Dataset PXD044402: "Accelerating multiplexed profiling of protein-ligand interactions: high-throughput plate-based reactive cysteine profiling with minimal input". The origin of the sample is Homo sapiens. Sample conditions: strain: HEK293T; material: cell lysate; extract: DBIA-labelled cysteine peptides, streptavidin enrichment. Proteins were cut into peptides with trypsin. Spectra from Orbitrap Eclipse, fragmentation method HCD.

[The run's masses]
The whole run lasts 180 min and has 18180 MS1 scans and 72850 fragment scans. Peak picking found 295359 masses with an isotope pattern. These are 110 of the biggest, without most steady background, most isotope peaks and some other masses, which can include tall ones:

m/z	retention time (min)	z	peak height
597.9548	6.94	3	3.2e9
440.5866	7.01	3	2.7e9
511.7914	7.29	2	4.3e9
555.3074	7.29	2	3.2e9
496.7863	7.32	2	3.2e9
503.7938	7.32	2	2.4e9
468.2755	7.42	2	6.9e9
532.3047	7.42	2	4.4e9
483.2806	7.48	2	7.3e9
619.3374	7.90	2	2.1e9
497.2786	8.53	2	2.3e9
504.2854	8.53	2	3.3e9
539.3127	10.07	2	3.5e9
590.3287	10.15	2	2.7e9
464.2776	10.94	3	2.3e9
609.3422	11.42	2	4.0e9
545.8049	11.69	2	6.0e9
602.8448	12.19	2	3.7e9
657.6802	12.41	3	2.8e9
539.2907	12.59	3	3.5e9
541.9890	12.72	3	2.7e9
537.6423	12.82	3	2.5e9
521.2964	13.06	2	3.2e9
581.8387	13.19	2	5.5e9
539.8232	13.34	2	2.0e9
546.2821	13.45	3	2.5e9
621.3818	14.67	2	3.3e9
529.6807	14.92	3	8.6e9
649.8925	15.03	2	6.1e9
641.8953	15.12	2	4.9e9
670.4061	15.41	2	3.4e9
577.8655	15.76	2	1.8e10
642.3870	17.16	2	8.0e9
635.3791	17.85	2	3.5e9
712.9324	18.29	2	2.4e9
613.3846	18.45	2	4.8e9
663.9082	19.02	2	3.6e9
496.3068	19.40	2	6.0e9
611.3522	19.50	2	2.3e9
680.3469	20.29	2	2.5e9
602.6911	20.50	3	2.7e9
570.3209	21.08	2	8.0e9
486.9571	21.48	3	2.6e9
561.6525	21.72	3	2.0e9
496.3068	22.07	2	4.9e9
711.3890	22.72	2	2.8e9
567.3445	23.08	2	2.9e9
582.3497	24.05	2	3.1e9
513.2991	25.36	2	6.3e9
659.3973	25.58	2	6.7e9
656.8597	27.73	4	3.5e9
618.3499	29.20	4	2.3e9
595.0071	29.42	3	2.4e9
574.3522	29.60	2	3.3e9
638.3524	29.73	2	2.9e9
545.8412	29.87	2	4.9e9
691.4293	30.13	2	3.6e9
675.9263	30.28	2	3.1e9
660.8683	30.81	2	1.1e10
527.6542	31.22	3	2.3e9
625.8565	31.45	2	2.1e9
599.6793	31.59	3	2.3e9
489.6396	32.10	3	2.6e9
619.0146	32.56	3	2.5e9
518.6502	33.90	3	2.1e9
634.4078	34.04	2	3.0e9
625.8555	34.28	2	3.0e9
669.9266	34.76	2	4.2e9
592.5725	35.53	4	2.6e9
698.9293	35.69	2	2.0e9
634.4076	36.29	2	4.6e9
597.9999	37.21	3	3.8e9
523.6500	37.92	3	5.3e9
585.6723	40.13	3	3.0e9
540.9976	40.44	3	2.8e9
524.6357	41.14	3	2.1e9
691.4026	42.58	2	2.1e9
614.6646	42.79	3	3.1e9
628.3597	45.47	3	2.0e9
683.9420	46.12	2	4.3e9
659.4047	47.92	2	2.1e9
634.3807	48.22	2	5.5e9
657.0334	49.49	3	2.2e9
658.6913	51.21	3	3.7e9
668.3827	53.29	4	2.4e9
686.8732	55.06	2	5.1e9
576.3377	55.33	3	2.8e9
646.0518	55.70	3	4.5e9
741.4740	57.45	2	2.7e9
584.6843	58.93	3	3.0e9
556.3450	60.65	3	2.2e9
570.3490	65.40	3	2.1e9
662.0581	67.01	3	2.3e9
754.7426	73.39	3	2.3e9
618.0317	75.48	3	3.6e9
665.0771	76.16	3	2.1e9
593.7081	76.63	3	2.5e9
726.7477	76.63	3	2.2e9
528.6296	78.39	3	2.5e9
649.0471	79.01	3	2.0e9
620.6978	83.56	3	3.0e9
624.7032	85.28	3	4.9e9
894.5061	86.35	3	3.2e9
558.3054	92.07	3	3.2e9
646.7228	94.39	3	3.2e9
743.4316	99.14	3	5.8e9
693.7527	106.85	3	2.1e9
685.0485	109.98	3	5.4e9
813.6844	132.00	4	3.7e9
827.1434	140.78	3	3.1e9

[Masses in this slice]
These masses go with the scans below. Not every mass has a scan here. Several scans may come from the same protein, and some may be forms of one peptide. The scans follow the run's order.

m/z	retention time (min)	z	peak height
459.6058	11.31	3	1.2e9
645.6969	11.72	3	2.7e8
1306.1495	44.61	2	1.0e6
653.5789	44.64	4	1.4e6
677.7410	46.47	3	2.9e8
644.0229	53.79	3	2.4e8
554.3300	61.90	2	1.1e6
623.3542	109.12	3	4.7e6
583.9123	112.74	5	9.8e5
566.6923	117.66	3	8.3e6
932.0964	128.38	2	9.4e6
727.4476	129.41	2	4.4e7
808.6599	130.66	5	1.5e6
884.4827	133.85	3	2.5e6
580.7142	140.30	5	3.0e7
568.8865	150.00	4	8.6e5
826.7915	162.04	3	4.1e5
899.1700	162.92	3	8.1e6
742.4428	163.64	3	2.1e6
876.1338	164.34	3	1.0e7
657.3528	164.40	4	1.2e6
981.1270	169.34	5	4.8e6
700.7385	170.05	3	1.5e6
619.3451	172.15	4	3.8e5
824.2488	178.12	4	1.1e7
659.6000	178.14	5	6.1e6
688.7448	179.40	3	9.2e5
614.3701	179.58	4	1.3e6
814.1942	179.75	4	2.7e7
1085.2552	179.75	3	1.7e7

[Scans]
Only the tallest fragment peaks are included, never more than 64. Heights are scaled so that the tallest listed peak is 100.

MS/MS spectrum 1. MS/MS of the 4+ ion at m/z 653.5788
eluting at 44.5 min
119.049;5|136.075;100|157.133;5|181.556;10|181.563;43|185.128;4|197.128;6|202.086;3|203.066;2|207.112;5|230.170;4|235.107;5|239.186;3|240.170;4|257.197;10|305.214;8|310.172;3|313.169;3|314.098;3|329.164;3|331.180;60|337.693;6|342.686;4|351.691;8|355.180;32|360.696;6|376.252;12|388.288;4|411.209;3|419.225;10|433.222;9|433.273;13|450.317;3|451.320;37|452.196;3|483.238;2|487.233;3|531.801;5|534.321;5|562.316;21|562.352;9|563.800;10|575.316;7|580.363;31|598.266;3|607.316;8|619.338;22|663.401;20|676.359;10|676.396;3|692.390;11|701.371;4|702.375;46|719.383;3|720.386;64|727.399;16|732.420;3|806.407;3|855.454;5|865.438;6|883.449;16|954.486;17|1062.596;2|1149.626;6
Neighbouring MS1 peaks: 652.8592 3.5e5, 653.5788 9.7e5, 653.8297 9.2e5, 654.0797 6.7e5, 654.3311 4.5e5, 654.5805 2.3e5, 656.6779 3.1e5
Shortlist:
#1 (tmtpro)-AGEGTYALDSESC(cam)MEK(tmtpro)LAA | very high, 99%
From: Pescadillo homolog (PES1, O00541)
Assigned peaks: y_7²⁺ (563.80), y_8²⁺ (607.32), b_1 (376.25), b_2 (433.27), b_3 (562.32), b_4 (619.34), b_5 (720.39), b_6 (883.45), b_7 (954.49), b_5-H2O (702.38), b_6-H2O (865.44), a_3 (534.32), a_5 (692.39), a_6 (855.45), internal-AL-CO (157.13), internal-AL (185.13), internal-DS (203.07), internal-YA-CO (207.11), internal-YA (235.11), internal-EK(tmtpro) (562.35), Y immonium (136.08), whole tag (305.21)

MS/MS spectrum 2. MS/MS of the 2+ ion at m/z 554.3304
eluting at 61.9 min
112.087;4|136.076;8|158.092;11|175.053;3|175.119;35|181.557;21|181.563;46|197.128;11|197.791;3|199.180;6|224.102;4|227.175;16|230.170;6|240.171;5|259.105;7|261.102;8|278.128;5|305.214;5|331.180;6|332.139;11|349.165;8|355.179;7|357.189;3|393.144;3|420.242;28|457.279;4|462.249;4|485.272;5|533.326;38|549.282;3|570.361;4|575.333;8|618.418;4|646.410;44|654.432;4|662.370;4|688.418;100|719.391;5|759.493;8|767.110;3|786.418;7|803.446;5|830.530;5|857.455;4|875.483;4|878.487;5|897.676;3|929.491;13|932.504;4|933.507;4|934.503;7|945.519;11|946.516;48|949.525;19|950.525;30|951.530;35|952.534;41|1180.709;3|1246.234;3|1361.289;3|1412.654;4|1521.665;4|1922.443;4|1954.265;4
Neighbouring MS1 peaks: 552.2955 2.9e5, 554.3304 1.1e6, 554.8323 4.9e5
Shortlist:
#1 (tmtpro)-DILIACR | very high, 99%
From: Leucine-rich PPR motif-containing protein, mitochondrial (LRPPRC, P42704)
Assigned peaks: y_1 (175.12), y_2 (278.13), y_3 (349.17), y_4 (462.25), y_5 (575.33), y_6 (688.42), b_1 (420.24), b_2 (533.33), b_3 (646.41), b_4 (759.49), b_5 (830.53), y_1-NH3 (158.09), y_2-NH3 (261.10), y_3-NH3 (332.14), a_3 (618.42), internal-AC (175.05), internal-IL-CO (199.18), internal-IL (227.18), R-NH3 immonium (112.09), whole tag (305.21)

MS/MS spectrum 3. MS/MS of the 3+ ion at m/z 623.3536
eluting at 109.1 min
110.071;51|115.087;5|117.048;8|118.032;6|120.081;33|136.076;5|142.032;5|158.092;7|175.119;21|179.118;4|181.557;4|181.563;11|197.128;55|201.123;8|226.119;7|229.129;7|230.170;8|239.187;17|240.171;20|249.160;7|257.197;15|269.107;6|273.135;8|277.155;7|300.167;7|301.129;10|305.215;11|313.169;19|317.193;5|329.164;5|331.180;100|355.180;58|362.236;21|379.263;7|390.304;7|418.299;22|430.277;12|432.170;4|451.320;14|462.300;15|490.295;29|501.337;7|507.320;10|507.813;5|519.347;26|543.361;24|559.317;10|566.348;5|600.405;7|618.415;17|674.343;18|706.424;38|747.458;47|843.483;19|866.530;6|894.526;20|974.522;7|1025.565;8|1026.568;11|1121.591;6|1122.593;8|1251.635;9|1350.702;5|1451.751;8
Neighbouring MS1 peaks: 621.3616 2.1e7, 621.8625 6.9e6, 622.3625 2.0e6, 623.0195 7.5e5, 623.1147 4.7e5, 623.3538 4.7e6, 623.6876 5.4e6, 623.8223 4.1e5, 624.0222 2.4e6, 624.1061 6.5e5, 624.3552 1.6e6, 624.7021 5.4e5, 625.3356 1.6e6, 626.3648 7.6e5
Shortlist:
#1 (tmtpro)-LTVEFMHYIIAAR | very high, 99%
From: Pescadillo homolog (PES1, O00541)
Assigned peaks: y_1 (175.12), y_3 (317.19), y_4 (430.28), y_5 (543.36), y_6 (706.42), y_7 (843.48), y_8 (974.52), y_9 (1121.59), b_1 (418.30), b_2 (519.35), b_3 (618.42), b_4 (747.46), b_5 (894.53), b_6 (1025.57), y_1-NH3 (158.09), y_2-NH3 (229.13), y_3-NH3 (300.17), b_2-H2O (501.34), b_3-H2O (600.41), a_1 (390.30), a_5 (866.53), internal-TV (201.12), internal-YI-CO (249.16), internal-MH (269.11), internal-HY-CO (273.14), internal-YI (277.16), internal-HY (301.13), internal-MHY (432.17), H immonium (110.07), F immonium (120.08), Y immonium (136.08), whole tag (305.22)

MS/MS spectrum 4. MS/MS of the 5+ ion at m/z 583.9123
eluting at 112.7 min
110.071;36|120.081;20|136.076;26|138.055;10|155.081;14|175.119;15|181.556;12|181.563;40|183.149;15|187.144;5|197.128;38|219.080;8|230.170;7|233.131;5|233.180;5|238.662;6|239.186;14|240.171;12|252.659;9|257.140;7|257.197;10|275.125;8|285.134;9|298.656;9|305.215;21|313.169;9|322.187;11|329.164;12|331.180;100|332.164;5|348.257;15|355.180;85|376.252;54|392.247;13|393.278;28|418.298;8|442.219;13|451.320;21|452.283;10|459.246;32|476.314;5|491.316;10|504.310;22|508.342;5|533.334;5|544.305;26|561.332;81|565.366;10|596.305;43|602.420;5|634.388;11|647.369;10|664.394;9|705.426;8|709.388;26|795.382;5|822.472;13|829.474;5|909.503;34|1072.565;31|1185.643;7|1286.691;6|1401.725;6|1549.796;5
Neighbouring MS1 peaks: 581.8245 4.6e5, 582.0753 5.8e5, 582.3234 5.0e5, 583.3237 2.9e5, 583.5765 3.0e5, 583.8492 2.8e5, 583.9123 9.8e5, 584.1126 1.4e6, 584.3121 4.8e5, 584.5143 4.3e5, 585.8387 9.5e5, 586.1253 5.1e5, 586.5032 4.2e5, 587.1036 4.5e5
Shortlist:
#1 (tmtpro)-AQGPLAM(ox)LQHFDTIYSILHHFR | very high, 98%
From: Condensin complex subunit 1 (NCAPD2, Q15021)
Assigned peaks: y_1 (175.12), y_2 (322.19), y_3 (459.25), y_4 (596.31), y_4²⁺ (298.66), y_5 (709.39), y_6 (822.47), y_7 (909.50), y_8 (1072.57), y_9 (1185.64), y_10 (1286.69), y_11 (1401.73), b_1 (376.25), b_2 (504.31), b_3 (561.33), y_3-NH3 (442.22), b_3-NH3 (544.31), a_1 (348.26), a_2 (476.31), a_3 (533.33), internal-GP (155.08), internal-AM(ox) (219.08), internal-HF-CO (257.14), internal-HH (275.13), internal-HF (285.13), internal-LAM(ox) (332.16), H immonium (110.07), F immonium (120.08), Y immonium (136.08), whole tag (305.22)

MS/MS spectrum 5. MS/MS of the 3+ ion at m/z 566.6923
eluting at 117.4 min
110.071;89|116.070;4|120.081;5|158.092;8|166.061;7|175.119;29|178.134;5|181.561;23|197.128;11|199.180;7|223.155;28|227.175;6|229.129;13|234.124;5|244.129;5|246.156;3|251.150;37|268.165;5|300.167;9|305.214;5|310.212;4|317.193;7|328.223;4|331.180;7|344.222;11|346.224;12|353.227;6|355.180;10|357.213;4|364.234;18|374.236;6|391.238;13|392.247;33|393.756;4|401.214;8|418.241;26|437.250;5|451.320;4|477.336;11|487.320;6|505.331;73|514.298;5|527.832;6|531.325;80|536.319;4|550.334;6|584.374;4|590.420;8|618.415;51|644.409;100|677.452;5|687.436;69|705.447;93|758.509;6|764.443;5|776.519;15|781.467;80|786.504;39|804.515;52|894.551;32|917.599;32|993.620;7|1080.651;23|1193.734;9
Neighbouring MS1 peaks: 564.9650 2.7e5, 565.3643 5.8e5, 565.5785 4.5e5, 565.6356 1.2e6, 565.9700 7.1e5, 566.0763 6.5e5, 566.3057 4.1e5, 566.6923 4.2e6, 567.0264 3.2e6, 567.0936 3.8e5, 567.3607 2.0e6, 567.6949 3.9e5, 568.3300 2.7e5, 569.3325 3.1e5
Shortlist:
#1 (tmtpro)-SLISVIHLITAAR | very high, 99%
From: CDP-diacylglycerol--inositol 3-phosphatidyltransferase (CDIPT, O14735)
Assigned peaks: y_1 (175.12), y_2 (246.16), y_3 (317.19), y_4 (418.24), y_5 (531.33), y_6 (644.41), y_7 (781.47), y_7²⁺ (391.24), y_8 (894.55), y_9 (993.62), y_10 (1080.65), y_11 (1193.73), b_1 (392.25), b_2 (505.33), b_3 (618.42), b_4 (705.45), b_5 (804.52), b_6 (917.60), b_7²⁺ (527.83), b_8²⁺ (584.37), y_1-NH3 (158.09), y_2-NH3 (229.13), y_3-NH3 (300.17), y_4-NH3 (401.21), y_5-NH3 (514.30), y_7-NH3 (764.44), b_2-H2O (487.32), b_4-H2O (687.44), b_5-H2O (786.50), a_2 (477.34), a_3 (590.42), a_4 (677.45), a_5 (776.52), internal-LI-CO (199.18), internal-IH-CO (223.16), internal-LI (227.18), internal-TAA (244.13), internal-IH (251.15), internal-LIT-H2O (310.21), internal-LIT (328.22), internal-ITAA (357.21), internal-IHL (364.23), internal-SVIH (437.25), H immonium (110.07), whole tag (305.21)

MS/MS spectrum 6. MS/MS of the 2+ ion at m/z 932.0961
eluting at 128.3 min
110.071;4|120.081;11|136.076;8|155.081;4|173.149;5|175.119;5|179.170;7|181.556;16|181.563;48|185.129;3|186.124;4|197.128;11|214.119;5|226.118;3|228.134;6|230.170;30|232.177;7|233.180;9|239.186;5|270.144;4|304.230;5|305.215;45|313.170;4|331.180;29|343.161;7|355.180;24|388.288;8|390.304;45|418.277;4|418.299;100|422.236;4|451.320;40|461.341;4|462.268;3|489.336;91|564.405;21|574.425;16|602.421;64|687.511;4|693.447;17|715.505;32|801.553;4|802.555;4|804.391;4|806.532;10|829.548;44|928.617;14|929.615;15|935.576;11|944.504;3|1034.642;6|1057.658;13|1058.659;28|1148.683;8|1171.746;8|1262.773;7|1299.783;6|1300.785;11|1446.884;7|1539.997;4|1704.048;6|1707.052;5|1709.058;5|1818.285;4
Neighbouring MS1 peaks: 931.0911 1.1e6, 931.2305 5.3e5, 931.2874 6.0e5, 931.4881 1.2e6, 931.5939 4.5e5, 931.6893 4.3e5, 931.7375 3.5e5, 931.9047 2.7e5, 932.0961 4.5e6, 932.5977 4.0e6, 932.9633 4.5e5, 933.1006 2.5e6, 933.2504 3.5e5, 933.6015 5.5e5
Shortlist:
#1 (tmtpro)-IALLNVELELK(tmtpro) | very high, 99%
From: T-complex protein 1 subunit eta (CCT7, Q99832)
Assigned peaks: y_1 (451.32), y_2 (564.41), y_3 (693.45), y_4 (806.53), y_5 (935.58), y_6 (1034.64), y_7 (1148.68), b_1 (418.30), b_2 (489.34), b_3 (602.42), b_4 (715.51), b_5 (829.55), b_6 (928.62), b_7 (1057.66), b_9 (1299.78), a_1 (390.30), a_2 (461.34), a_3 (574.43), a_4 (687.51), a_5 (801.55), internal-AL (185.13), internal-NV-CO (186.12), internal-NV (214.12), internal-LN (228.13), internal-NVE (343.16), whole tag (305.22), b_6 13C (929.62)

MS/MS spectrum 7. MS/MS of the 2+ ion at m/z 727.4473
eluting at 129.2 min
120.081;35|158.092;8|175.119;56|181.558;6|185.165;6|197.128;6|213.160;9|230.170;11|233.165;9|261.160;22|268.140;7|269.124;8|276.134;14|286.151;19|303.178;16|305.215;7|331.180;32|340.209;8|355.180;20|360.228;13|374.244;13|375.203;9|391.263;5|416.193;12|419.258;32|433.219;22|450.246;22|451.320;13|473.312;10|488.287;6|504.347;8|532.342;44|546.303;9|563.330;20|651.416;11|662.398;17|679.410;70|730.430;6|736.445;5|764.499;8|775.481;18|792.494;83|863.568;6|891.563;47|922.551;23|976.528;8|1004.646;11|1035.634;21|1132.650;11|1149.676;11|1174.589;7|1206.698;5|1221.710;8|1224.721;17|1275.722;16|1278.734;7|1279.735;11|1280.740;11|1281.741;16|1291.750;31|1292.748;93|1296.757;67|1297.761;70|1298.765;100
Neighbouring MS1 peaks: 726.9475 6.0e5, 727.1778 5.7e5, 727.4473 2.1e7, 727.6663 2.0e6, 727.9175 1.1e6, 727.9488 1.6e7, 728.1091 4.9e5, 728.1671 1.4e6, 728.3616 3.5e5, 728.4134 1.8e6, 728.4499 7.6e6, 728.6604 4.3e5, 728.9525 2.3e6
Shortlist:
#1 (tmtpro)-NLFLVIFQR | very high, 99%
From: Nuclear cap-binding protein subunit 1 (NCBP1, Q09161)
Assigned peaks: y_1 (175.12), y_2 (303.18), y_3 (450.25), y_4 (563.33), y_5 (662.40), y_6 (775.48), y_7 (922.55), y_8 (1035.63), b_1 (419.26), b_2 (532.34), b_3 (679.41), b_4 (792.49), b_5 (891.56), b_6 (1004.65), y_1-NH3 (158.09), y_2-NH3 (286.15), y_3-NH3 (433.22), y_4-NH3 (546.30), a_1 (391.26), a_2 (504.35), a_3 (651.42), a_4 (764.50), a_5 (863.57), internal-LV-CO (185.17), internal-LV (213.16), internal-LF-CO (233.17), internal-LF (261.16), internal-FQ (276.13), internal-FLV (360.23), internal-LFL (374.24), internal-LFLV (473.31), internal-VIFQ (488.29), F immonium (120.08), whole tag (305.22)

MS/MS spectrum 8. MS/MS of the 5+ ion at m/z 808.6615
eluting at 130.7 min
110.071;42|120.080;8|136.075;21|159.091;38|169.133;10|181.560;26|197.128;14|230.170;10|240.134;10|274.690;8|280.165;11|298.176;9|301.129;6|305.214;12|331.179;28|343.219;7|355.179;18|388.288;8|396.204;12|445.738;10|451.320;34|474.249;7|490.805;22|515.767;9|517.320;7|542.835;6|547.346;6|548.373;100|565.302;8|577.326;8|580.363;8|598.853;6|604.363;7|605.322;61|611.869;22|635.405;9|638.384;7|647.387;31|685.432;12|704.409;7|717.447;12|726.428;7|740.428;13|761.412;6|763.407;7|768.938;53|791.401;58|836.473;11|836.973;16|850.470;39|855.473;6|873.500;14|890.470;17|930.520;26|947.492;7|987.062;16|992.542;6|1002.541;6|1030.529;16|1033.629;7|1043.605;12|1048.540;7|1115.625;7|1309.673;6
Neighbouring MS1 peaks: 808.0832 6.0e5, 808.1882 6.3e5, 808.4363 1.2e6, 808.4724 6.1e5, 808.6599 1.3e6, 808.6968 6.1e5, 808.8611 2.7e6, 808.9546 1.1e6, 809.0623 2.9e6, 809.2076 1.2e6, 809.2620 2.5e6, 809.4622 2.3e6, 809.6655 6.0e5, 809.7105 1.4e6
Shortlist:
#1 (tmtpro)-K(tmtpro)QDLEAWGYPVTLQVYHGLLSFTVHPK(tmtpro) | high, 90%
From: RRP12-like protein (RRP12, Q5JTH9)
Assigned peaks: y_1 (451.32), y_2 (548.37), y_2²⁺ (274.69), y_3 (685.43), y_3²⁺ (343.22), b_3²⁺ (490.81), b_4²⁺ (547.35), b_5²⁺ (611.87), b_6²⁺ (647.39), b_7²⁺ (740.43), b_8²⁺ (768.94), b_9²⁺ (850.47), b_6-H2O²⁺ (638.38), internal-PV-CO (169.13), internal-PV (197.13), internal-PVT-H2O (280.17), internal-PVT (298.18), internal-YH (301.13), H immonium (110.07), F immonium (120.08), Y immonium (136.08), W immonium (159.09), whole tag (305.21)

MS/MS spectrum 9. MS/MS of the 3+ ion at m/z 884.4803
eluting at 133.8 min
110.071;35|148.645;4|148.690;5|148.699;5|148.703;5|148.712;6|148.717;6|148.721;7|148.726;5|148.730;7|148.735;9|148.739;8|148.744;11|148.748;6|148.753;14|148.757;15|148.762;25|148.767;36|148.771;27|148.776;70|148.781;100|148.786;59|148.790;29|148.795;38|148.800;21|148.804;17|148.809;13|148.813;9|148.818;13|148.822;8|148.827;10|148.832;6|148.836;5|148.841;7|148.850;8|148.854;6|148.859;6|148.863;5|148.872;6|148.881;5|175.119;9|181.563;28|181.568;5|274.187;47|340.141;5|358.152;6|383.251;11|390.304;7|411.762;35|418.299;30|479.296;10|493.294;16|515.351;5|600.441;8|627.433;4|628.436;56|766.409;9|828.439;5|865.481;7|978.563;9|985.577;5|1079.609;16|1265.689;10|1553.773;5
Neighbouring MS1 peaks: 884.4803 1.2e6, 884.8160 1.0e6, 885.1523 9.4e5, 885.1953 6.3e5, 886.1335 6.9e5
Shortlist:
#1 (tmtpro)-LPLHGYLC(cam)QWTLVTYLDVR | very high, 99%
From: Mitochondrial Rho GTPase 2 (RHOT2, Q8IXI1)
Assigned peaks: y_1 (175.12), y_2 (274.19), y_6 (766.41), y_7 (865.48), y_8 (978.56), y_9 (1079.61), y_10 (1265.69), y_12 (1553.77), b_1 (418.30), b_2 (515.35), b_3 (628.44), b_4²⁺ (383.25), b_5²⁺ (411.76), b_6 (985.58), b_6²⁺ (493.29), b_11-H2O²⁺ (828.44), a_1 (390.30), a_3 (600.44), internal-HGY (358.15), H immonium (110.07)

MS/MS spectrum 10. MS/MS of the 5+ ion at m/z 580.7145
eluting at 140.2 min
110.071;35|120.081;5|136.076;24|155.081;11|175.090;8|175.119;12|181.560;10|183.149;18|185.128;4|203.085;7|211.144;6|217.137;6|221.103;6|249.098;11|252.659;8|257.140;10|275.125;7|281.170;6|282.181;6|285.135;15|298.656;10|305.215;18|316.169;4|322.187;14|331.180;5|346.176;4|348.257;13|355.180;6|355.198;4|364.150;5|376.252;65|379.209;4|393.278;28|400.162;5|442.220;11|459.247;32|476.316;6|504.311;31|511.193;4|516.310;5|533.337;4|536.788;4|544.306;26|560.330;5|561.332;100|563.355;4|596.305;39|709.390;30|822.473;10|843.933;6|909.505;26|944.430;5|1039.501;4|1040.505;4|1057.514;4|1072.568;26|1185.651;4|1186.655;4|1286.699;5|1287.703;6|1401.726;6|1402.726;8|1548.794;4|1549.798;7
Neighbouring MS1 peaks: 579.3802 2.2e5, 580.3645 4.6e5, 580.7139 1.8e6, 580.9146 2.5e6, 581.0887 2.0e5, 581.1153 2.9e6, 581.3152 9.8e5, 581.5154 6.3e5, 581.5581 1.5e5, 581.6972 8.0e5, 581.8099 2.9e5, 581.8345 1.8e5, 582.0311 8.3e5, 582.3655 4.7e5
Relative to scan 4, the neutral mass is about 15.99 Da lighter. Recurring here: that scan's y_4²⁺, y_5, y_6, y_7, y_8, y_9, y_10 and y_11.
Shortlist:
#1 (tmtpro)-AQGPLAMLQHFDTIYSILHHFR | very high, 99%
From: Condensin complex subunit 1 (NCAPD2, Q15021)
Assigned peaks: y_1 (175.12), y_2 (322.19), y_3 (459.25), y_4 (596.31), y_4²⁺ (298.66), y_5 (709.39), y_5²⁺ (355.20), y_6 (822.47), y_7 (909.51), y_8 (1072.57), y_8²⁺ (536.79), y_9 (1185.65), y_10 (1286.70), y_11 (1401.73), y_12 (1548.79), b_1 (376.25), b_2 (504.31), b_3 (561.33), y_3-NH3 (442.22), b_3-NH3 (544.31), a_1 (348.26), a_2 (476.32), a_3 (533.34), internal-GP (155.08), internal-AM-CO (175.09), internal-PL-CO (183.15), internal-LA (185.13), internal-AM (203.09), internal-PL (211.14), internal-HF-CO (257.14), internal-HH (275.13), internal-PLA (282.18), internal-HF (285.14), internal-LAM (316.17), internal-FDT (364.15), internal-LQH (379.21), internal-HFD (400.16), H immonium (110.07), F immonium (120.08), Y immonium (136.08), whole tag (305.22), y_9 13C (1186.66), y_10 13C (1287.70), y_11 13C (1402.73), y_12 13C (1549.80)

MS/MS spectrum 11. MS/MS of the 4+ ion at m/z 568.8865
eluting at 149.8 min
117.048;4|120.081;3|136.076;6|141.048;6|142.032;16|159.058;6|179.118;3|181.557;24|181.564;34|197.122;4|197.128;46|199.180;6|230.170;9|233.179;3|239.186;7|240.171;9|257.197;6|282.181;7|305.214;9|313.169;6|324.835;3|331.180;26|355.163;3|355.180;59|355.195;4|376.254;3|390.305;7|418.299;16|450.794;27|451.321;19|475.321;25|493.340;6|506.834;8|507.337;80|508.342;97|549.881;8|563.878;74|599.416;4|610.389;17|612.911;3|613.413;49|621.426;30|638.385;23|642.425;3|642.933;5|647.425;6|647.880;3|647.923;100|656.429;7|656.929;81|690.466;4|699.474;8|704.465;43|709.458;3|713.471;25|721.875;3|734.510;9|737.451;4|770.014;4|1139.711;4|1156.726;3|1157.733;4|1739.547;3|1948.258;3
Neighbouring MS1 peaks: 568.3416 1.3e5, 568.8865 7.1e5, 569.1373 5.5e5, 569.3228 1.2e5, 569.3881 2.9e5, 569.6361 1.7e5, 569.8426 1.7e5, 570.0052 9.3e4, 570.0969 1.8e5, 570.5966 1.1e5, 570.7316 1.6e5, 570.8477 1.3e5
Shortlist:
#1 (tmtpro)-K(tmtpro)YILVSLILLGK(tmtpro) | very high, 99%
From: COP9 signalosome complex subunit 3 (COPS3, Q9UNS2)
Assigned peaks: y_1 (451.32), y_2 (508.34), y_3 (621.43), y_4 (734.51), b_2²⁺ (450.79), b_3²⁺ (507.34), b_4²⁺ (563.88), b_5²⁺ (613.41), b_6²⁺ (656.93), b_7²⁺ (713.47), b_8²⁺ (770.01), b_6-H2O²⁺ (647.92), b_7-H2O²⁺ (704.47), Y immonium (136.08), whole tag (305.21)

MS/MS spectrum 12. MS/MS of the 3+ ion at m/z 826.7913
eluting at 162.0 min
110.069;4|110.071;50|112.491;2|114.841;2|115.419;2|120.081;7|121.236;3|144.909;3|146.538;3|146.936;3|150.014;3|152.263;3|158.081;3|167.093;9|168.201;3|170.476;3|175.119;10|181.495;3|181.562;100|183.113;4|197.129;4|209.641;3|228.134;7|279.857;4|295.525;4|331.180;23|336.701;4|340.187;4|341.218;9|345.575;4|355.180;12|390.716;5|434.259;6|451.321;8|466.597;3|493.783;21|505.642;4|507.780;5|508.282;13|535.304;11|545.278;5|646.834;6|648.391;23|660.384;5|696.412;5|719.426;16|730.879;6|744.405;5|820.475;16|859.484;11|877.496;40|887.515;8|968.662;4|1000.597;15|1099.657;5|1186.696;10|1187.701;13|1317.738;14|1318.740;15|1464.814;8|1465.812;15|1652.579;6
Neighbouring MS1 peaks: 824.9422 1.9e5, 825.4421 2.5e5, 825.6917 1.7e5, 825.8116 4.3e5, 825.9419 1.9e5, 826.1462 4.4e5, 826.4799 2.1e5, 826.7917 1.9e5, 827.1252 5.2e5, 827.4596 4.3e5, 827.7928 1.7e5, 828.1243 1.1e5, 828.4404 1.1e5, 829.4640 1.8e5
Shortlist:
#1 (tmtpro)-ETLATGHFMSVINILMQLR | very high, 99%
From: Helicase SRCAP (SRCAP, Q6ZRS2)
Assigned peaks: y_1 (175.12), y_5 (660.38), y_7 (887.52), y_8 (1000.60), y_9 (1099.66), y_10 (1186.70), y_11 (1317.74), y_12 (1464.81), b_1 (434.26), b_2 (535.30), b_3 (648.39), b_4 (719.43), b_5 (820.48), b_6 (877.50), b_7²⁺ (507.78), b_9²⁺ (646.83), b_6-H2O (859.48), b_11-H2O²⁺ (730.88), internal-IN (228.13), internal-INI (341.22), H immonium (110.07), F immonium (120.08), y_10 13C (1187.70), y_11 13C (1318.74)

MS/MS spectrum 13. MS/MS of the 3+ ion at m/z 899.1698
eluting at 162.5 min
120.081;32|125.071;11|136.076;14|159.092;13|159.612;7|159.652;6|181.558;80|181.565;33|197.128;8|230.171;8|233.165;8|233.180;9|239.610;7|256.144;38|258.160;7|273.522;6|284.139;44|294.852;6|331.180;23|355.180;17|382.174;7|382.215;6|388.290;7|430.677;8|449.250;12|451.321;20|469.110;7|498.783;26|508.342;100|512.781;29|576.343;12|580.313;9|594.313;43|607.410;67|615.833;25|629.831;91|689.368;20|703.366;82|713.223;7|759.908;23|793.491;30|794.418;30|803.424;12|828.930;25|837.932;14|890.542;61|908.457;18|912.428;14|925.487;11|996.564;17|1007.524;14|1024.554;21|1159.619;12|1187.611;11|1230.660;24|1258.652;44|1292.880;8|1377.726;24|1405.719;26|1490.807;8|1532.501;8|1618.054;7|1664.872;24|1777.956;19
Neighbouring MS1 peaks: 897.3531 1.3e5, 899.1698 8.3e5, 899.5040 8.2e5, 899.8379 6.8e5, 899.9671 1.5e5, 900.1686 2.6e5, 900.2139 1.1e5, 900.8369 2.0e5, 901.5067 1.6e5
Shortlist:
#1 (tmtpro)-RDWYVYAFLSSLPWVGK(tmtpro) | very high, 99%
From: Nuclear cap-binding protein subunit 1 (NCBP1, Q09161)
Assigned peaks: y_1 (451.32), y_2 (508.34), y_3 (607.41), y_4 (793.49), y_5 (890.54), b_2 (576.34), b_4 (925.49), b_5 (1024.55), b_5²⁺ (512.78), b_6 (1187.61), b_6²⁺ (594.31), b_7 (1258.65), b_7²⁺ (629.83), b_8 (1405.72), b_8²⁺ (703.37), b_9²⁺ (759.91), b_10²⁺ (803.42), b_4-NH3 (908.46), b_5-NH3 (1007.52), b_10-H2O²⁺ (794.42), b_11-H2O²⁺ (837.93), a_5 (996.56), a_6 (1159.62), a_7 (1230.66), a_8 (1377.73), internal-PW-CO (256.14), internal-PW (284.14), internal-YAF (382.17), F immonium (120.08), Y immonium (136.08), W immonium (159.09)

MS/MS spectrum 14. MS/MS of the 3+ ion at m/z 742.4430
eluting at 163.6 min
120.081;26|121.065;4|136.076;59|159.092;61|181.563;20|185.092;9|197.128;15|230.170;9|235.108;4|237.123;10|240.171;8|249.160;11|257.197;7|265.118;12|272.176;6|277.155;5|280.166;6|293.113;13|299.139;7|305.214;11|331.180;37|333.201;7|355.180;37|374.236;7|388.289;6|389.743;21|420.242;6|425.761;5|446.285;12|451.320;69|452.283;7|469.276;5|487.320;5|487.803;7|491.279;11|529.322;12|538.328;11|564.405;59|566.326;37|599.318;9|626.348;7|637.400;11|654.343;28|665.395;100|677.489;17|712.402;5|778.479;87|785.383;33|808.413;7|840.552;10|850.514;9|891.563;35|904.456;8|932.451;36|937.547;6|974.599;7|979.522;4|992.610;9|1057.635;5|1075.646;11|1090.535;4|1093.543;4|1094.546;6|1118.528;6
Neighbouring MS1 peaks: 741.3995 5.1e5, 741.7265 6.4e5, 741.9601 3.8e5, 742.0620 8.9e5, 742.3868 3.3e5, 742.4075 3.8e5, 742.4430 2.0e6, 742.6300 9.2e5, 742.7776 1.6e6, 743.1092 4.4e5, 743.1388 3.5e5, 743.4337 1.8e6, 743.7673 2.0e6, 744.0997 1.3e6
Shortlist:
#1 (tmtpro)-FNVLLTTYEYIIK(tmtpro) | very high, 99%
From: SWI/SNF-related matrix-associated actin-dependent regulator of chromatin subfamily A member 2 (SMARCA2, P51531) (or a close relative)
Assigned peaks: y_1 (451.32), y_2 (564.41), y_3 (677.49), y_4 (840.55), b_1 (452.28), b_2 (566.33), b_3 (665.40), b_4 (778.48), b_5 (891.56), b_6 (992.61), b_6-H2O (974.60), b_7-H2O (1075.65), a_2 (538.33), a_3 (637.40), internal-TY-CO (237.12), internal-YI-CO (249.16), internal-TY (265.12), internal-YI (277.16), internal-YE (293.11), F immonium (120.08), Y immonium (136.08), whole tag (305.21)

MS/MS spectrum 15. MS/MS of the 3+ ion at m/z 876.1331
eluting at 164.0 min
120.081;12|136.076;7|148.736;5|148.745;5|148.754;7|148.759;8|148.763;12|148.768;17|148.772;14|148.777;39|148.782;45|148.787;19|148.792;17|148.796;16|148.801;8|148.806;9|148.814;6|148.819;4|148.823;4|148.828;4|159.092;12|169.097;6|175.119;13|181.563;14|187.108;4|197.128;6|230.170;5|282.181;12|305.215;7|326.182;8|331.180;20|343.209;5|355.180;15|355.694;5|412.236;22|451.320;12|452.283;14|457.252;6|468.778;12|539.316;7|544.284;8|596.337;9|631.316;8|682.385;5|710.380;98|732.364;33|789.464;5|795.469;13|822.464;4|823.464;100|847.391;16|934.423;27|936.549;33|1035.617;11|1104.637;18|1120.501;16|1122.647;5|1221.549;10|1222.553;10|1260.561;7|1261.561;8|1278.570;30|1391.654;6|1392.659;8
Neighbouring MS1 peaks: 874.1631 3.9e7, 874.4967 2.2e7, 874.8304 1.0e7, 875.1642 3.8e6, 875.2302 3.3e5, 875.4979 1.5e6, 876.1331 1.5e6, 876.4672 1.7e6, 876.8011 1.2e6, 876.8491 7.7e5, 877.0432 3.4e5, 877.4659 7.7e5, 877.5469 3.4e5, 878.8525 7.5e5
Shortlist:
#1 (tmtpro)-FSGNLLVSLLGTWSDTSSGGPAR | very high, 99%
From: Protein transport protein Sec61 subunit alpha isoform 1 (SEC61A1, P61619)
Assigned peaks: y_1 (175.12), y_3 (343.21), y_5 (457.25), y_6 (544.28), y_7 (631.32), y_8 (732.36), y_9 (847.39), y_10 (934.42), y_11 (1120.50), y_12 (1221.55), y_13 (1278.57), y_14 (1391.65), b_1 (452.28), b_2 (539.32), b_3 (596.34), b_4 (710.38), b_5 (823.46), b_6 (936.55), b_7 (1035.62), b_8 (1122.65), y_3-NH3 (326.18), y_13-H2O (1260.56), b_8-H2O (1104.64), a_4 (682.39), a_5 (795.47), internal-PA (169.10), internal-VS (187.11), F immonium (120.08), W immonium (159.09), whole tag (305.22), y_12 13C (1222.55), y_13-H2O 13C (1261.56), y_14 13C (1392.66)

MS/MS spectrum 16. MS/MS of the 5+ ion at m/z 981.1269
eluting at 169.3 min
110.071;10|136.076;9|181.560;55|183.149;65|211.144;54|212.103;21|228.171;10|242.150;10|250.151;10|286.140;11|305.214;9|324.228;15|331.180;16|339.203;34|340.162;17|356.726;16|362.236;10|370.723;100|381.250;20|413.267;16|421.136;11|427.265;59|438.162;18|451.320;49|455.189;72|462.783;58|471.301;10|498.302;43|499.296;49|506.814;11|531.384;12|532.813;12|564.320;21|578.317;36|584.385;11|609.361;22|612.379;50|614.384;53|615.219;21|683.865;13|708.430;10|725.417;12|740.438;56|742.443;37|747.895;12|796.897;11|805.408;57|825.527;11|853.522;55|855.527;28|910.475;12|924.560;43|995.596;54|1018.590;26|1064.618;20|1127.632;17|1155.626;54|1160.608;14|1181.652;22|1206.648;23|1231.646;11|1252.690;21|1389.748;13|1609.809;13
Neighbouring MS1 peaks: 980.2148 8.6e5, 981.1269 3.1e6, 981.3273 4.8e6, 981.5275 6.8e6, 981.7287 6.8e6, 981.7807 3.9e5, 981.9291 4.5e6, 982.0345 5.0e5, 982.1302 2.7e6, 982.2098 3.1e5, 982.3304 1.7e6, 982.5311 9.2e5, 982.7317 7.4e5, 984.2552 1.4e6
Shortlist:
#1 (tmtpro)-GHLQIAAC(cam)PNQDPLQGTTGLIPLLGIDVWEHAYYLQYK(tmtpro) | very high, 99%
From: Superoxide dismutase [Mn], mitochondrial (SOD2, P04179)
Assigned peaks: y_1 (451.32), y_2 (614.38), y_3 (742.44), y_4 (855.53), y_5 (1018.59), y_6 (1181.65), y_8 (1389.75), y_17²⁺ (1206.65), b_1 (362.24), b_2 (499.30), b_2²⁺ (250.15), b_3 (612.38), b_4 (740.44), b_4²⁺ (370.72), b_5 (853.52), b_5²⁺ (427.27), b_6 (924.56), b_6²⁺ (462.78), b_7 (995.60), b_7²⁺ (498.30), b_8 (1155.63), b_8²⁺ (578.32), b_9 (1252.69), b_10²⁺ (683.87), b_11²⁺ (747.90), b_12 (1609.81), b_12²⁺ (805.41), b_14²⁺ (910.48), y_3-NH3 (725.42), b_12-NH3²⁺ (796.90), a_2 (471.30), a_3 (584.39), a_5 (825.53), a_8 (1127.63), internal-PL-CO (183.15), internal-PL (211.14), internal-PN (212.10), internal-LQ (242.15), internal-GID (286.14), internal-LIP (324.23), internal-PLQ (339.20), internal-PNQ (340.16), internal-GLIP (381.25), internal-PNQD (455.19), internal-PLLGID (609.36), H immonium (110.07), Y immonium (136.08), whole tag (305.21)

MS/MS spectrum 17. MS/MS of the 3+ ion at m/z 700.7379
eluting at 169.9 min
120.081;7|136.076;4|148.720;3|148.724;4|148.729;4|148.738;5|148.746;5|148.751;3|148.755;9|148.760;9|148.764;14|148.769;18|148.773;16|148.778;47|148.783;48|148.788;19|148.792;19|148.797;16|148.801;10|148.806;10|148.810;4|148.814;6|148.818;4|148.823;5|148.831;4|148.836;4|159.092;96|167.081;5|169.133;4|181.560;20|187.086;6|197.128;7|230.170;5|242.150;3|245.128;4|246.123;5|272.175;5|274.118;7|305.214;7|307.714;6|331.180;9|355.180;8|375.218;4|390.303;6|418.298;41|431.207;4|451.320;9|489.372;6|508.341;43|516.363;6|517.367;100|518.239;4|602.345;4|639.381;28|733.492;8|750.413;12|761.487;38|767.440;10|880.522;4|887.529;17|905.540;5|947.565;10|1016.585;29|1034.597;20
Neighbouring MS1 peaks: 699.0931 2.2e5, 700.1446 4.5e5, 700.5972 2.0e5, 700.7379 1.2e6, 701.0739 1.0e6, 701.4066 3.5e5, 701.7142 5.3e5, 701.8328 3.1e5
Shortlist:
#1 (tmtpro)-LVPFWSWLQMGK(tmtpro) | very high, 99%
From: Dolichyl-phosphate beta-glucosyltransferase (ALG5, Q9Y673)
Assigned peaks: y_1 (451.32), y_2 (508.34), y_3 (639.38), y_4 (767.44), y_5 (880.52), b_1 (418.30), b_2 (517.37), b_4 (761.49), b_5 (947.57), b_6 (1034.60), y_4-NH3 (750.41), b_6-H2O (1016.59), a_1 (390.30), a_2 (489.37), a_4 (733.49), internal-VP-CO (169.13), internal-VP (197.13), internal-LQ (242.15), internal-PF (245.13), internal-WS-CO (246.12), internal-WS (274.12), internal-PFW (431.21), internal-PFWS (518.24), F immonium (120.08), W immonium (159.09), whole tag (305.21)

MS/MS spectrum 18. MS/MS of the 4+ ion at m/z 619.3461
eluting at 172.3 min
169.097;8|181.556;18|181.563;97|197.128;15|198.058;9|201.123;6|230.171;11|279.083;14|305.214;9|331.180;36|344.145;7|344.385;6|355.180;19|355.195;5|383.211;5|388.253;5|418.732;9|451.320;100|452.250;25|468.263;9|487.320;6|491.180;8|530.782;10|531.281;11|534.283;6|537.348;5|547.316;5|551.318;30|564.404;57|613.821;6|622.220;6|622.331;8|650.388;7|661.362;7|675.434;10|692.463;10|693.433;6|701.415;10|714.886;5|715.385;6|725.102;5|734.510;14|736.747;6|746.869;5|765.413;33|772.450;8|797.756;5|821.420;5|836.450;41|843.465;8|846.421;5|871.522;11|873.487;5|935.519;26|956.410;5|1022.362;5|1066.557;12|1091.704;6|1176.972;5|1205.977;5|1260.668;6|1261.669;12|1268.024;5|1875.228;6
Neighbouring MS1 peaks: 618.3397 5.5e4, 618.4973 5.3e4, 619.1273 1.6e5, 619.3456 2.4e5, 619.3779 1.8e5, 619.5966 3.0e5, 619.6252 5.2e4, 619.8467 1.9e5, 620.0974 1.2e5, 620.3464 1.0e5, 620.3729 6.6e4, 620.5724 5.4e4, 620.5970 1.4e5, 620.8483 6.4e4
Shortlist:
#1 (tmtpro)-M(ox)VVDAVMM(ox)LDDLLQLK(tmtpro) | high, 95%
From: T-complex protein 1 subunit eta (CCT7, Q99832)
Assigned peaks: y_1 (451.32), y_2 (564.40), y_3 (692.46), b_1 (452.25), b_2 (551.32), b_3 (650.39), b_4 (765.41), b_5 (836.45), b_6 (935.52), b_7 (1066.56), y_3-NH3 (675.43), b_2-CH4SO (487.32), b_4-CH4SO (701.42), b_5-CH4SO (772.45), b_6-CH4SO (871.52), internal-MM(ox) (279.08), internal-LDD (344.15), internal-M(ox)LDD (491.18), whole tag (305.21)

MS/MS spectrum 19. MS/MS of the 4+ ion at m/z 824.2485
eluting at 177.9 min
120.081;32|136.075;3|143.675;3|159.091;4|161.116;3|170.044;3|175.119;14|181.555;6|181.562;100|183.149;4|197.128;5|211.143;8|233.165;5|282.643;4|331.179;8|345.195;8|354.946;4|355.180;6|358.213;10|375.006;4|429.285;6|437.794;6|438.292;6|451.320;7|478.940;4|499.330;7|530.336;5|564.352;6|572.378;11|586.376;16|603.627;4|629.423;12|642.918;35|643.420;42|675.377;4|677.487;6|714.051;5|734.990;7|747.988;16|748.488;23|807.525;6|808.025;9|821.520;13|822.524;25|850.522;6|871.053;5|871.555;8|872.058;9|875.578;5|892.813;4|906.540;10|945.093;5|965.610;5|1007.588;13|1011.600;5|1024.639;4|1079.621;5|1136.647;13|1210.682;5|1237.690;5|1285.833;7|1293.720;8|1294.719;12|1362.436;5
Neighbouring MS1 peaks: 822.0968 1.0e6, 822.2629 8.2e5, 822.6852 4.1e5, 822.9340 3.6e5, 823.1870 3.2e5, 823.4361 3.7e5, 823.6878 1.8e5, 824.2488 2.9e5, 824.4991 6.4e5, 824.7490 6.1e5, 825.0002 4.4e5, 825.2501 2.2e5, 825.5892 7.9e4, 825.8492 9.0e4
Shortlist:
#1 (tmtpro)-K(tmtpro)HPSLIPLFVFIGTGATGATLYLLR | high, 90%
From: Cytochrome c oxidase subunit NDUFA4 (NDUFA4, O00483)
Assigned peaks: y_1 (175.12), y_4 (564.35), y_8 (906.54), y_9 (1007.59), y_13 (1293.72), b_2²⁺ (437.79), b_5²⁺ (586.38), b_6²⁺ (642.92), b_8²⁺ (747.99), b_9²⁺ (821.52), b_10²⁺ (871.05), internal-PLF (358.21), F immonium (120.08), Y immonium (136.08), b_2²⁺ 13C (438.29), b_6²⁺ 13C (643.42), b_8²⁺ 13C (748.49), b_10²⁺ 13C (871.56), b_10²⁺ 13C2 (872.06)

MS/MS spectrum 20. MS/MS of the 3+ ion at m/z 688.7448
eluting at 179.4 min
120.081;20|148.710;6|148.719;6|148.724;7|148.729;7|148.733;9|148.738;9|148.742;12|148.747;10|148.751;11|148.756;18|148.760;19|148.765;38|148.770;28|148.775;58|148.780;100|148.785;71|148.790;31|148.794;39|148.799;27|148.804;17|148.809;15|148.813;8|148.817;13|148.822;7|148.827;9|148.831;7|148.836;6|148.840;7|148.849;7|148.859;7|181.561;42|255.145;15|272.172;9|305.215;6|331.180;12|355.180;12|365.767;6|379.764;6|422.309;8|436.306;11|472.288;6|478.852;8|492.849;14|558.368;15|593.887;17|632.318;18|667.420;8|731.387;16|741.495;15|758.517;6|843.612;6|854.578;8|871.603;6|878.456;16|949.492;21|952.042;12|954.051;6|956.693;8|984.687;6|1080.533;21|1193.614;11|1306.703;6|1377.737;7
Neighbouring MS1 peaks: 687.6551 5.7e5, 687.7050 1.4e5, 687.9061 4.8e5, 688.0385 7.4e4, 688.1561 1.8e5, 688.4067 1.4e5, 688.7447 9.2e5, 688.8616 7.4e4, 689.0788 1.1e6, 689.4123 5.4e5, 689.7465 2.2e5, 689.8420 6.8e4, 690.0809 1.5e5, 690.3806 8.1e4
Shortlist:
#1 (tmtpro)-RLIALLMAFVC(cam)SLPR | very high, 99%
From: MMS19 nucleotide excision repair protein homolog (MMS19, Q96T76)
Assigned peaks: y_2 (272.17), y_4 (472.29), y_5 (632.32), y_6 (731.39), y_7 (878.46), y_8 (949.49), y_9 (1080.53), y_10 (1193.61), y_11 (1306.70), y_12 (1377.74), b_4 (758.52), b_4²⁺ (379.76), b_5 (871.60), b_5²⁺ (436.31), b_6 (984.69), b_6²⁺ (492.85), b_7²⁺ (558.37), b_8²⁺ (593.89), b_9²⁺ (667.42), y_2-NH3 (255.15), b_4-NH3 (741.50), b_5-NH3 (854.58), a_5 (843.61), a_6 (956.69), F immonium (120.08), whole tag (305.22)

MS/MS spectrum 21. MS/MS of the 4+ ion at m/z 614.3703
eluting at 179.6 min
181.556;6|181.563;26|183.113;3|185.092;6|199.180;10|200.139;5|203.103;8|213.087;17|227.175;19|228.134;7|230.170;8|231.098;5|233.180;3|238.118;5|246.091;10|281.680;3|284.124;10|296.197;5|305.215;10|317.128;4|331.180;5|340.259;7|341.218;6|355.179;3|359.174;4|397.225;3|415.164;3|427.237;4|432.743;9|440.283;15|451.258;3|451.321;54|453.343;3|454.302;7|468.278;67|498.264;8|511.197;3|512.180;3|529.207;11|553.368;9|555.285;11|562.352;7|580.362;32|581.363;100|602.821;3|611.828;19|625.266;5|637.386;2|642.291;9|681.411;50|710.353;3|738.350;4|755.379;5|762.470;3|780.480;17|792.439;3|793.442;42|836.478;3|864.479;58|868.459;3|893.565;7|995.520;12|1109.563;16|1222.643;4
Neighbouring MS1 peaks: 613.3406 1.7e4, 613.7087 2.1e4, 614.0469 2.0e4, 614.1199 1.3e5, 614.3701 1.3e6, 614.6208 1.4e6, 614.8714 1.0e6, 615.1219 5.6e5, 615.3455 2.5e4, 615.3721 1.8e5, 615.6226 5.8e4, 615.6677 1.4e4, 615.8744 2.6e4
Shortlist:
#1 (tmtpro)-YIPDAMNLILLLVTEK(tmtpro) | very high, 99%
From: Leucine-rich PPR motif-containing protein, mitochondrial (LRPPRC, P42704)
Assigned peaks: y_1 (451.32), y_2 (580.36), y_3 (681.41), y_4 (780.48), y_5 (893.57), b_1 (468.28), b_2 (581.36), b_4 (793.44), b_5 (864.48), b_6 (995.52), b_7 (1109.56), b_8 (1222.64), y_2-H2O (562.35), y_2-H2O²⁺ (281.68), y_4-H2O (762.47), a_1 (440.28), a_2 (553.37), internal-PD-CO (185.09), internal-LI-CO (199.18), internal-NL-CO (200.14), internal-TE-CO (203.10), internal-PD (213.09), internal-LI (227.18), internal-NL (228.13), internal-TE (231.10), internal-MN (246.09), internal-PDA (284.12), internal-AMN (317.13), internal-LIL (340.26), internal-NLI (341.22), internal-MNL (359.17), internal-PDAM (415.16), internal-LILL (453.34), internal-NLIL (454.30), internal-PDAMN (529.21), internal-PDAMNL (642.29), whole tag (305.22)

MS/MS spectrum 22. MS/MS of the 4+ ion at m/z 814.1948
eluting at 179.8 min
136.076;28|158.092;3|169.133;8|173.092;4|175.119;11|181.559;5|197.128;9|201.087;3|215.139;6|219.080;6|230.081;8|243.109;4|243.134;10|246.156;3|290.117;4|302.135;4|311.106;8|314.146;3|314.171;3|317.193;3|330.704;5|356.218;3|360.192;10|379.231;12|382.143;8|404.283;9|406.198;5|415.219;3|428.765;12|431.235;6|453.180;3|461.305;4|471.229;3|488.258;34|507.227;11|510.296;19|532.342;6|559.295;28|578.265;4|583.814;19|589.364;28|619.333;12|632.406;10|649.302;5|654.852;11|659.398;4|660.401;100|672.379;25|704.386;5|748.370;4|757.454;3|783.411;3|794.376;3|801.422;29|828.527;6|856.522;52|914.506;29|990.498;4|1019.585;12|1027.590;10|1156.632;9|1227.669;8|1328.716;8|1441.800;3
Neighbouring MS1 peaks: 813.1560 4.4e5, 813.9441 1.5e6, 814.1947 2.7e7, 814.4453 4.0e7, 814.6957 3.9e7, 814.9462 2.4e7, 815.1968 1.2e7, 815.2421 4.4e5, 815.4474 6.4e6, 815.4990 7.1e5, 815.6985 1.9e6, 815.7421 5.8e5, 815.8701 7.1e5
Shortlist:
#1 (tmtpro)-VGAGAPVYM(ox)AAVLEYLTAEILELAGNAAR | very high, 99%
From: Histone H2A type 2-A (H2AC18, Q6FI13) (or a close relative)
Assigned peaks: y_1 (175.12), y_2 (246.16), y_3 (317.19), y_4 (431.24), y_5 (488.26), y_6 (559.30), y_7 (672.38), y_8 (801.42), y_9 (914.51), y_10 (1027.59), y_11 (1156.63), y_12 (1227.67), y_13 (1328.72), y_14 (1441.80), b_1 (404.28), b_2 (461.31), b_3 (532.34), b_4 (589.36), b_5 (660.40), b_6 (757.45), b_7 (856.52), b_8 (1019.59), y_1-NH3 (158.09), y_5-NH3 (471.23), y_8-H2O (783.41), a_5 (632.41), a_7 (828.53), internal-PV-CO (169.13), internal-TA (173.09), internal-PV (197.13), internal-AE (201.09), internal-LT (215.14), internal-M(ox)A (219.08), internal-AGN (243.11), internal-LE (243.13), internal-M(ox)AA (290.12), internal-TAE (302.14), internal-YM(ox) (311.11), internal-AGNA (314.15), internal-AEI (314.17), internal-EIL (356.22), internal-PVY (360.19), internal-YM(ox)A (382.14), internal-LEY (406.20), internal-LTAE (415.22), internal-YM(ox)AA (453.18), internal-PVYM(ox) (507.23), internal-PVYM(ox)A (578.27), internal-PVYM(ox)AA (649.30), Y immonium (136.08)

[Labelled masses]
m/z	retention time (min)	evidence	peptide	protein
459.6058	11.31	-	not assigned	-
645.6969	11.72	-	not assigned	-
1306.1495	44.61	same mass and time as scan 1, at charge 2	(tmtpro)-AGEGTYALDSESC(cam)MEK(tmtpro)LAA	PES1
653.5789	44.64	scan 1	(tmtpro)-AGEGTYALDSESC(cam)MEK(tmtpro)LAA	PES1
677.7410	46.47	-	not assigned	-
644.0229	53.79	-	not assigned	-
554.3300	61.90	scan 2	(tmtpro)-DILIACR	LRPPRC
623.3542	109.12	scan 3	(tmtpro)-LTVEFMHYIIAAR	PES1
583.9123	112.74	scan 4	(tmtpro)-AQGPLAM(ox)LQHFDTIYSILHHFR	NCAPD2
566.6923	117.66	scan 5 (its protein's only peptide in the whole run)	(tmtpro)-SLISVIHLITAAR	CDIPT (rests on one peptide)
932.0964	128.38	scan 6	(tmtpro)-IALLNVELELK(tmtpro)	CCT7
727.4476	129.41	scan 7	(tmtpro)-NLFLVIFQR	NCBP1
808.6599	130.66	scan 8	(tmtpro)-K(tmtpro)QDLEAWGYPVTLQVYHGLLSFTVHPK(tmtpro)	RRP12
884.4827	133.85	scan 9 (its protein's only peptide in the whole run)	(tmtpro)-LPLHGYLC(cam)QWTLVTYLDVR	RHOT2 (rests on one peptide)
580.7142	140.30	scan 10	(tmtpro)-AQGPLAMLQHFDTIYSILHHFR	NCAPD2
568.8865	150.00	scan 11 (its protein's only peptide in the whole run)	(tmtpro)-K(tmtpro)YILVSLILLGK(tmtpro)	COPS3 (rests on one peptide)
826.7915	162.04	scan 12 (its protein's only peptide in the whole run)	(tmtpro)-ETLATGHFMSVINILMQLR	SRCAP (rests on one peptide)
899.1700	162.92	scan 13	(tmtpro)-RDWYVYAFLSSLPWVGK(tmtpro)	NCBP1
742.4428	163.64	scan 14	(tmtpro)-FNVLLTTYEYIIK(tmtpro)	SMARCA2 (or a close relative)
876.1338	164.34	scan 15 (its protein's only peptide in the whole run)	(tmtpro)-FSGNLLVSLLGTWSDTSSGGPAR	SEC61A1 (rests on one peptide)
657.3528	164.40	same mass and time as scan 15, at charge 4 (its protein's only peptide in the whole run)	(tmtpro)-FSGNLLVSLLGTWSDTSSGGPAR	SEC61A1 (rests on one peptide)
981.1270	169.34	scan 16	(tmtpro)-GHLQIAAC(cam)PNQDPLQGTTGLIPLLGIDVWEHAYYLQYK(tmtpro)	SOD2
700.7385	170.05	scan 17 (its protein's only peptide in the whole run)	(tmtpro)-LVPFWSWLQMGK(tmtpro)	ALG5 (rests on one peptide)
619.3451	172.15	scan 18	(tmtpro)-M(ox)VVDAVMM(ox)LDDLLQLK(tmtpro)	CCT7
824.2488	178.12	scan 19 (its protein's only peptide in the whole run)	(tmtpro)-K(tmtpro)HPSLIPLFVFIGTGATGATLYLLR	NDUFA4 (rests on one peptide)
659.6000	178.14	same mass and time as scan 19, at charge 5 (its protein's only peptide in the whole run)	(tmtpro)-K(tmtpro)HPSLIPLFVFIGTGATGATLYLLR	NDUFA4 (rests on one peptide)
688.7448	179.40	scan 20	(tmtpro)-RLIALLMAFVC(cam)SLPR	MMS19
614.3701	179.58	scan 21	(tmtpro)-YIPDAMNLILLLVTEK(tmtpro)	LRPPRC
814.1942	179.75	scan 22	(tmtpro)-VGAGAPVYM(ox)AAVLEYLTAEILELAGNAAR	H2AC18 (or a close relative)
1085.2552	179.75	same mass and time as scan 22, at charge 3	(tmtpro)-VGAGAPVYM(ox)AAVLEYLTAEILELAGNAAR	H2AC18 (or a close relative)

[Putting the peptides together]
- Scans 1 and 3: 2 peptides of Pescadillo homolog (PES1, O00541). These scans cover residues 164-176 and 260-278 of its 588 residues.
- Scans 2 and 21: 2 peptides of Leucine-rich PPR motif-containing protein, mitochondrial (LRPPRC, P42704). These scans cover residues 334-349 and 1038-1044 of its 1394 residues.
- Scans 6 and 18: 2 peptides of T-complex protein 1 subunit eta (CCT7, Q99832). These scans cover residues 178-193 and 237-247 of its 543 residues.
- Scans 7 and 13: 2 peptides of Nuclear cap-binding protein subunit 1 (NCBP1, Q09161). These scans cover residues 166-182 and 708-716 of its 790 residues.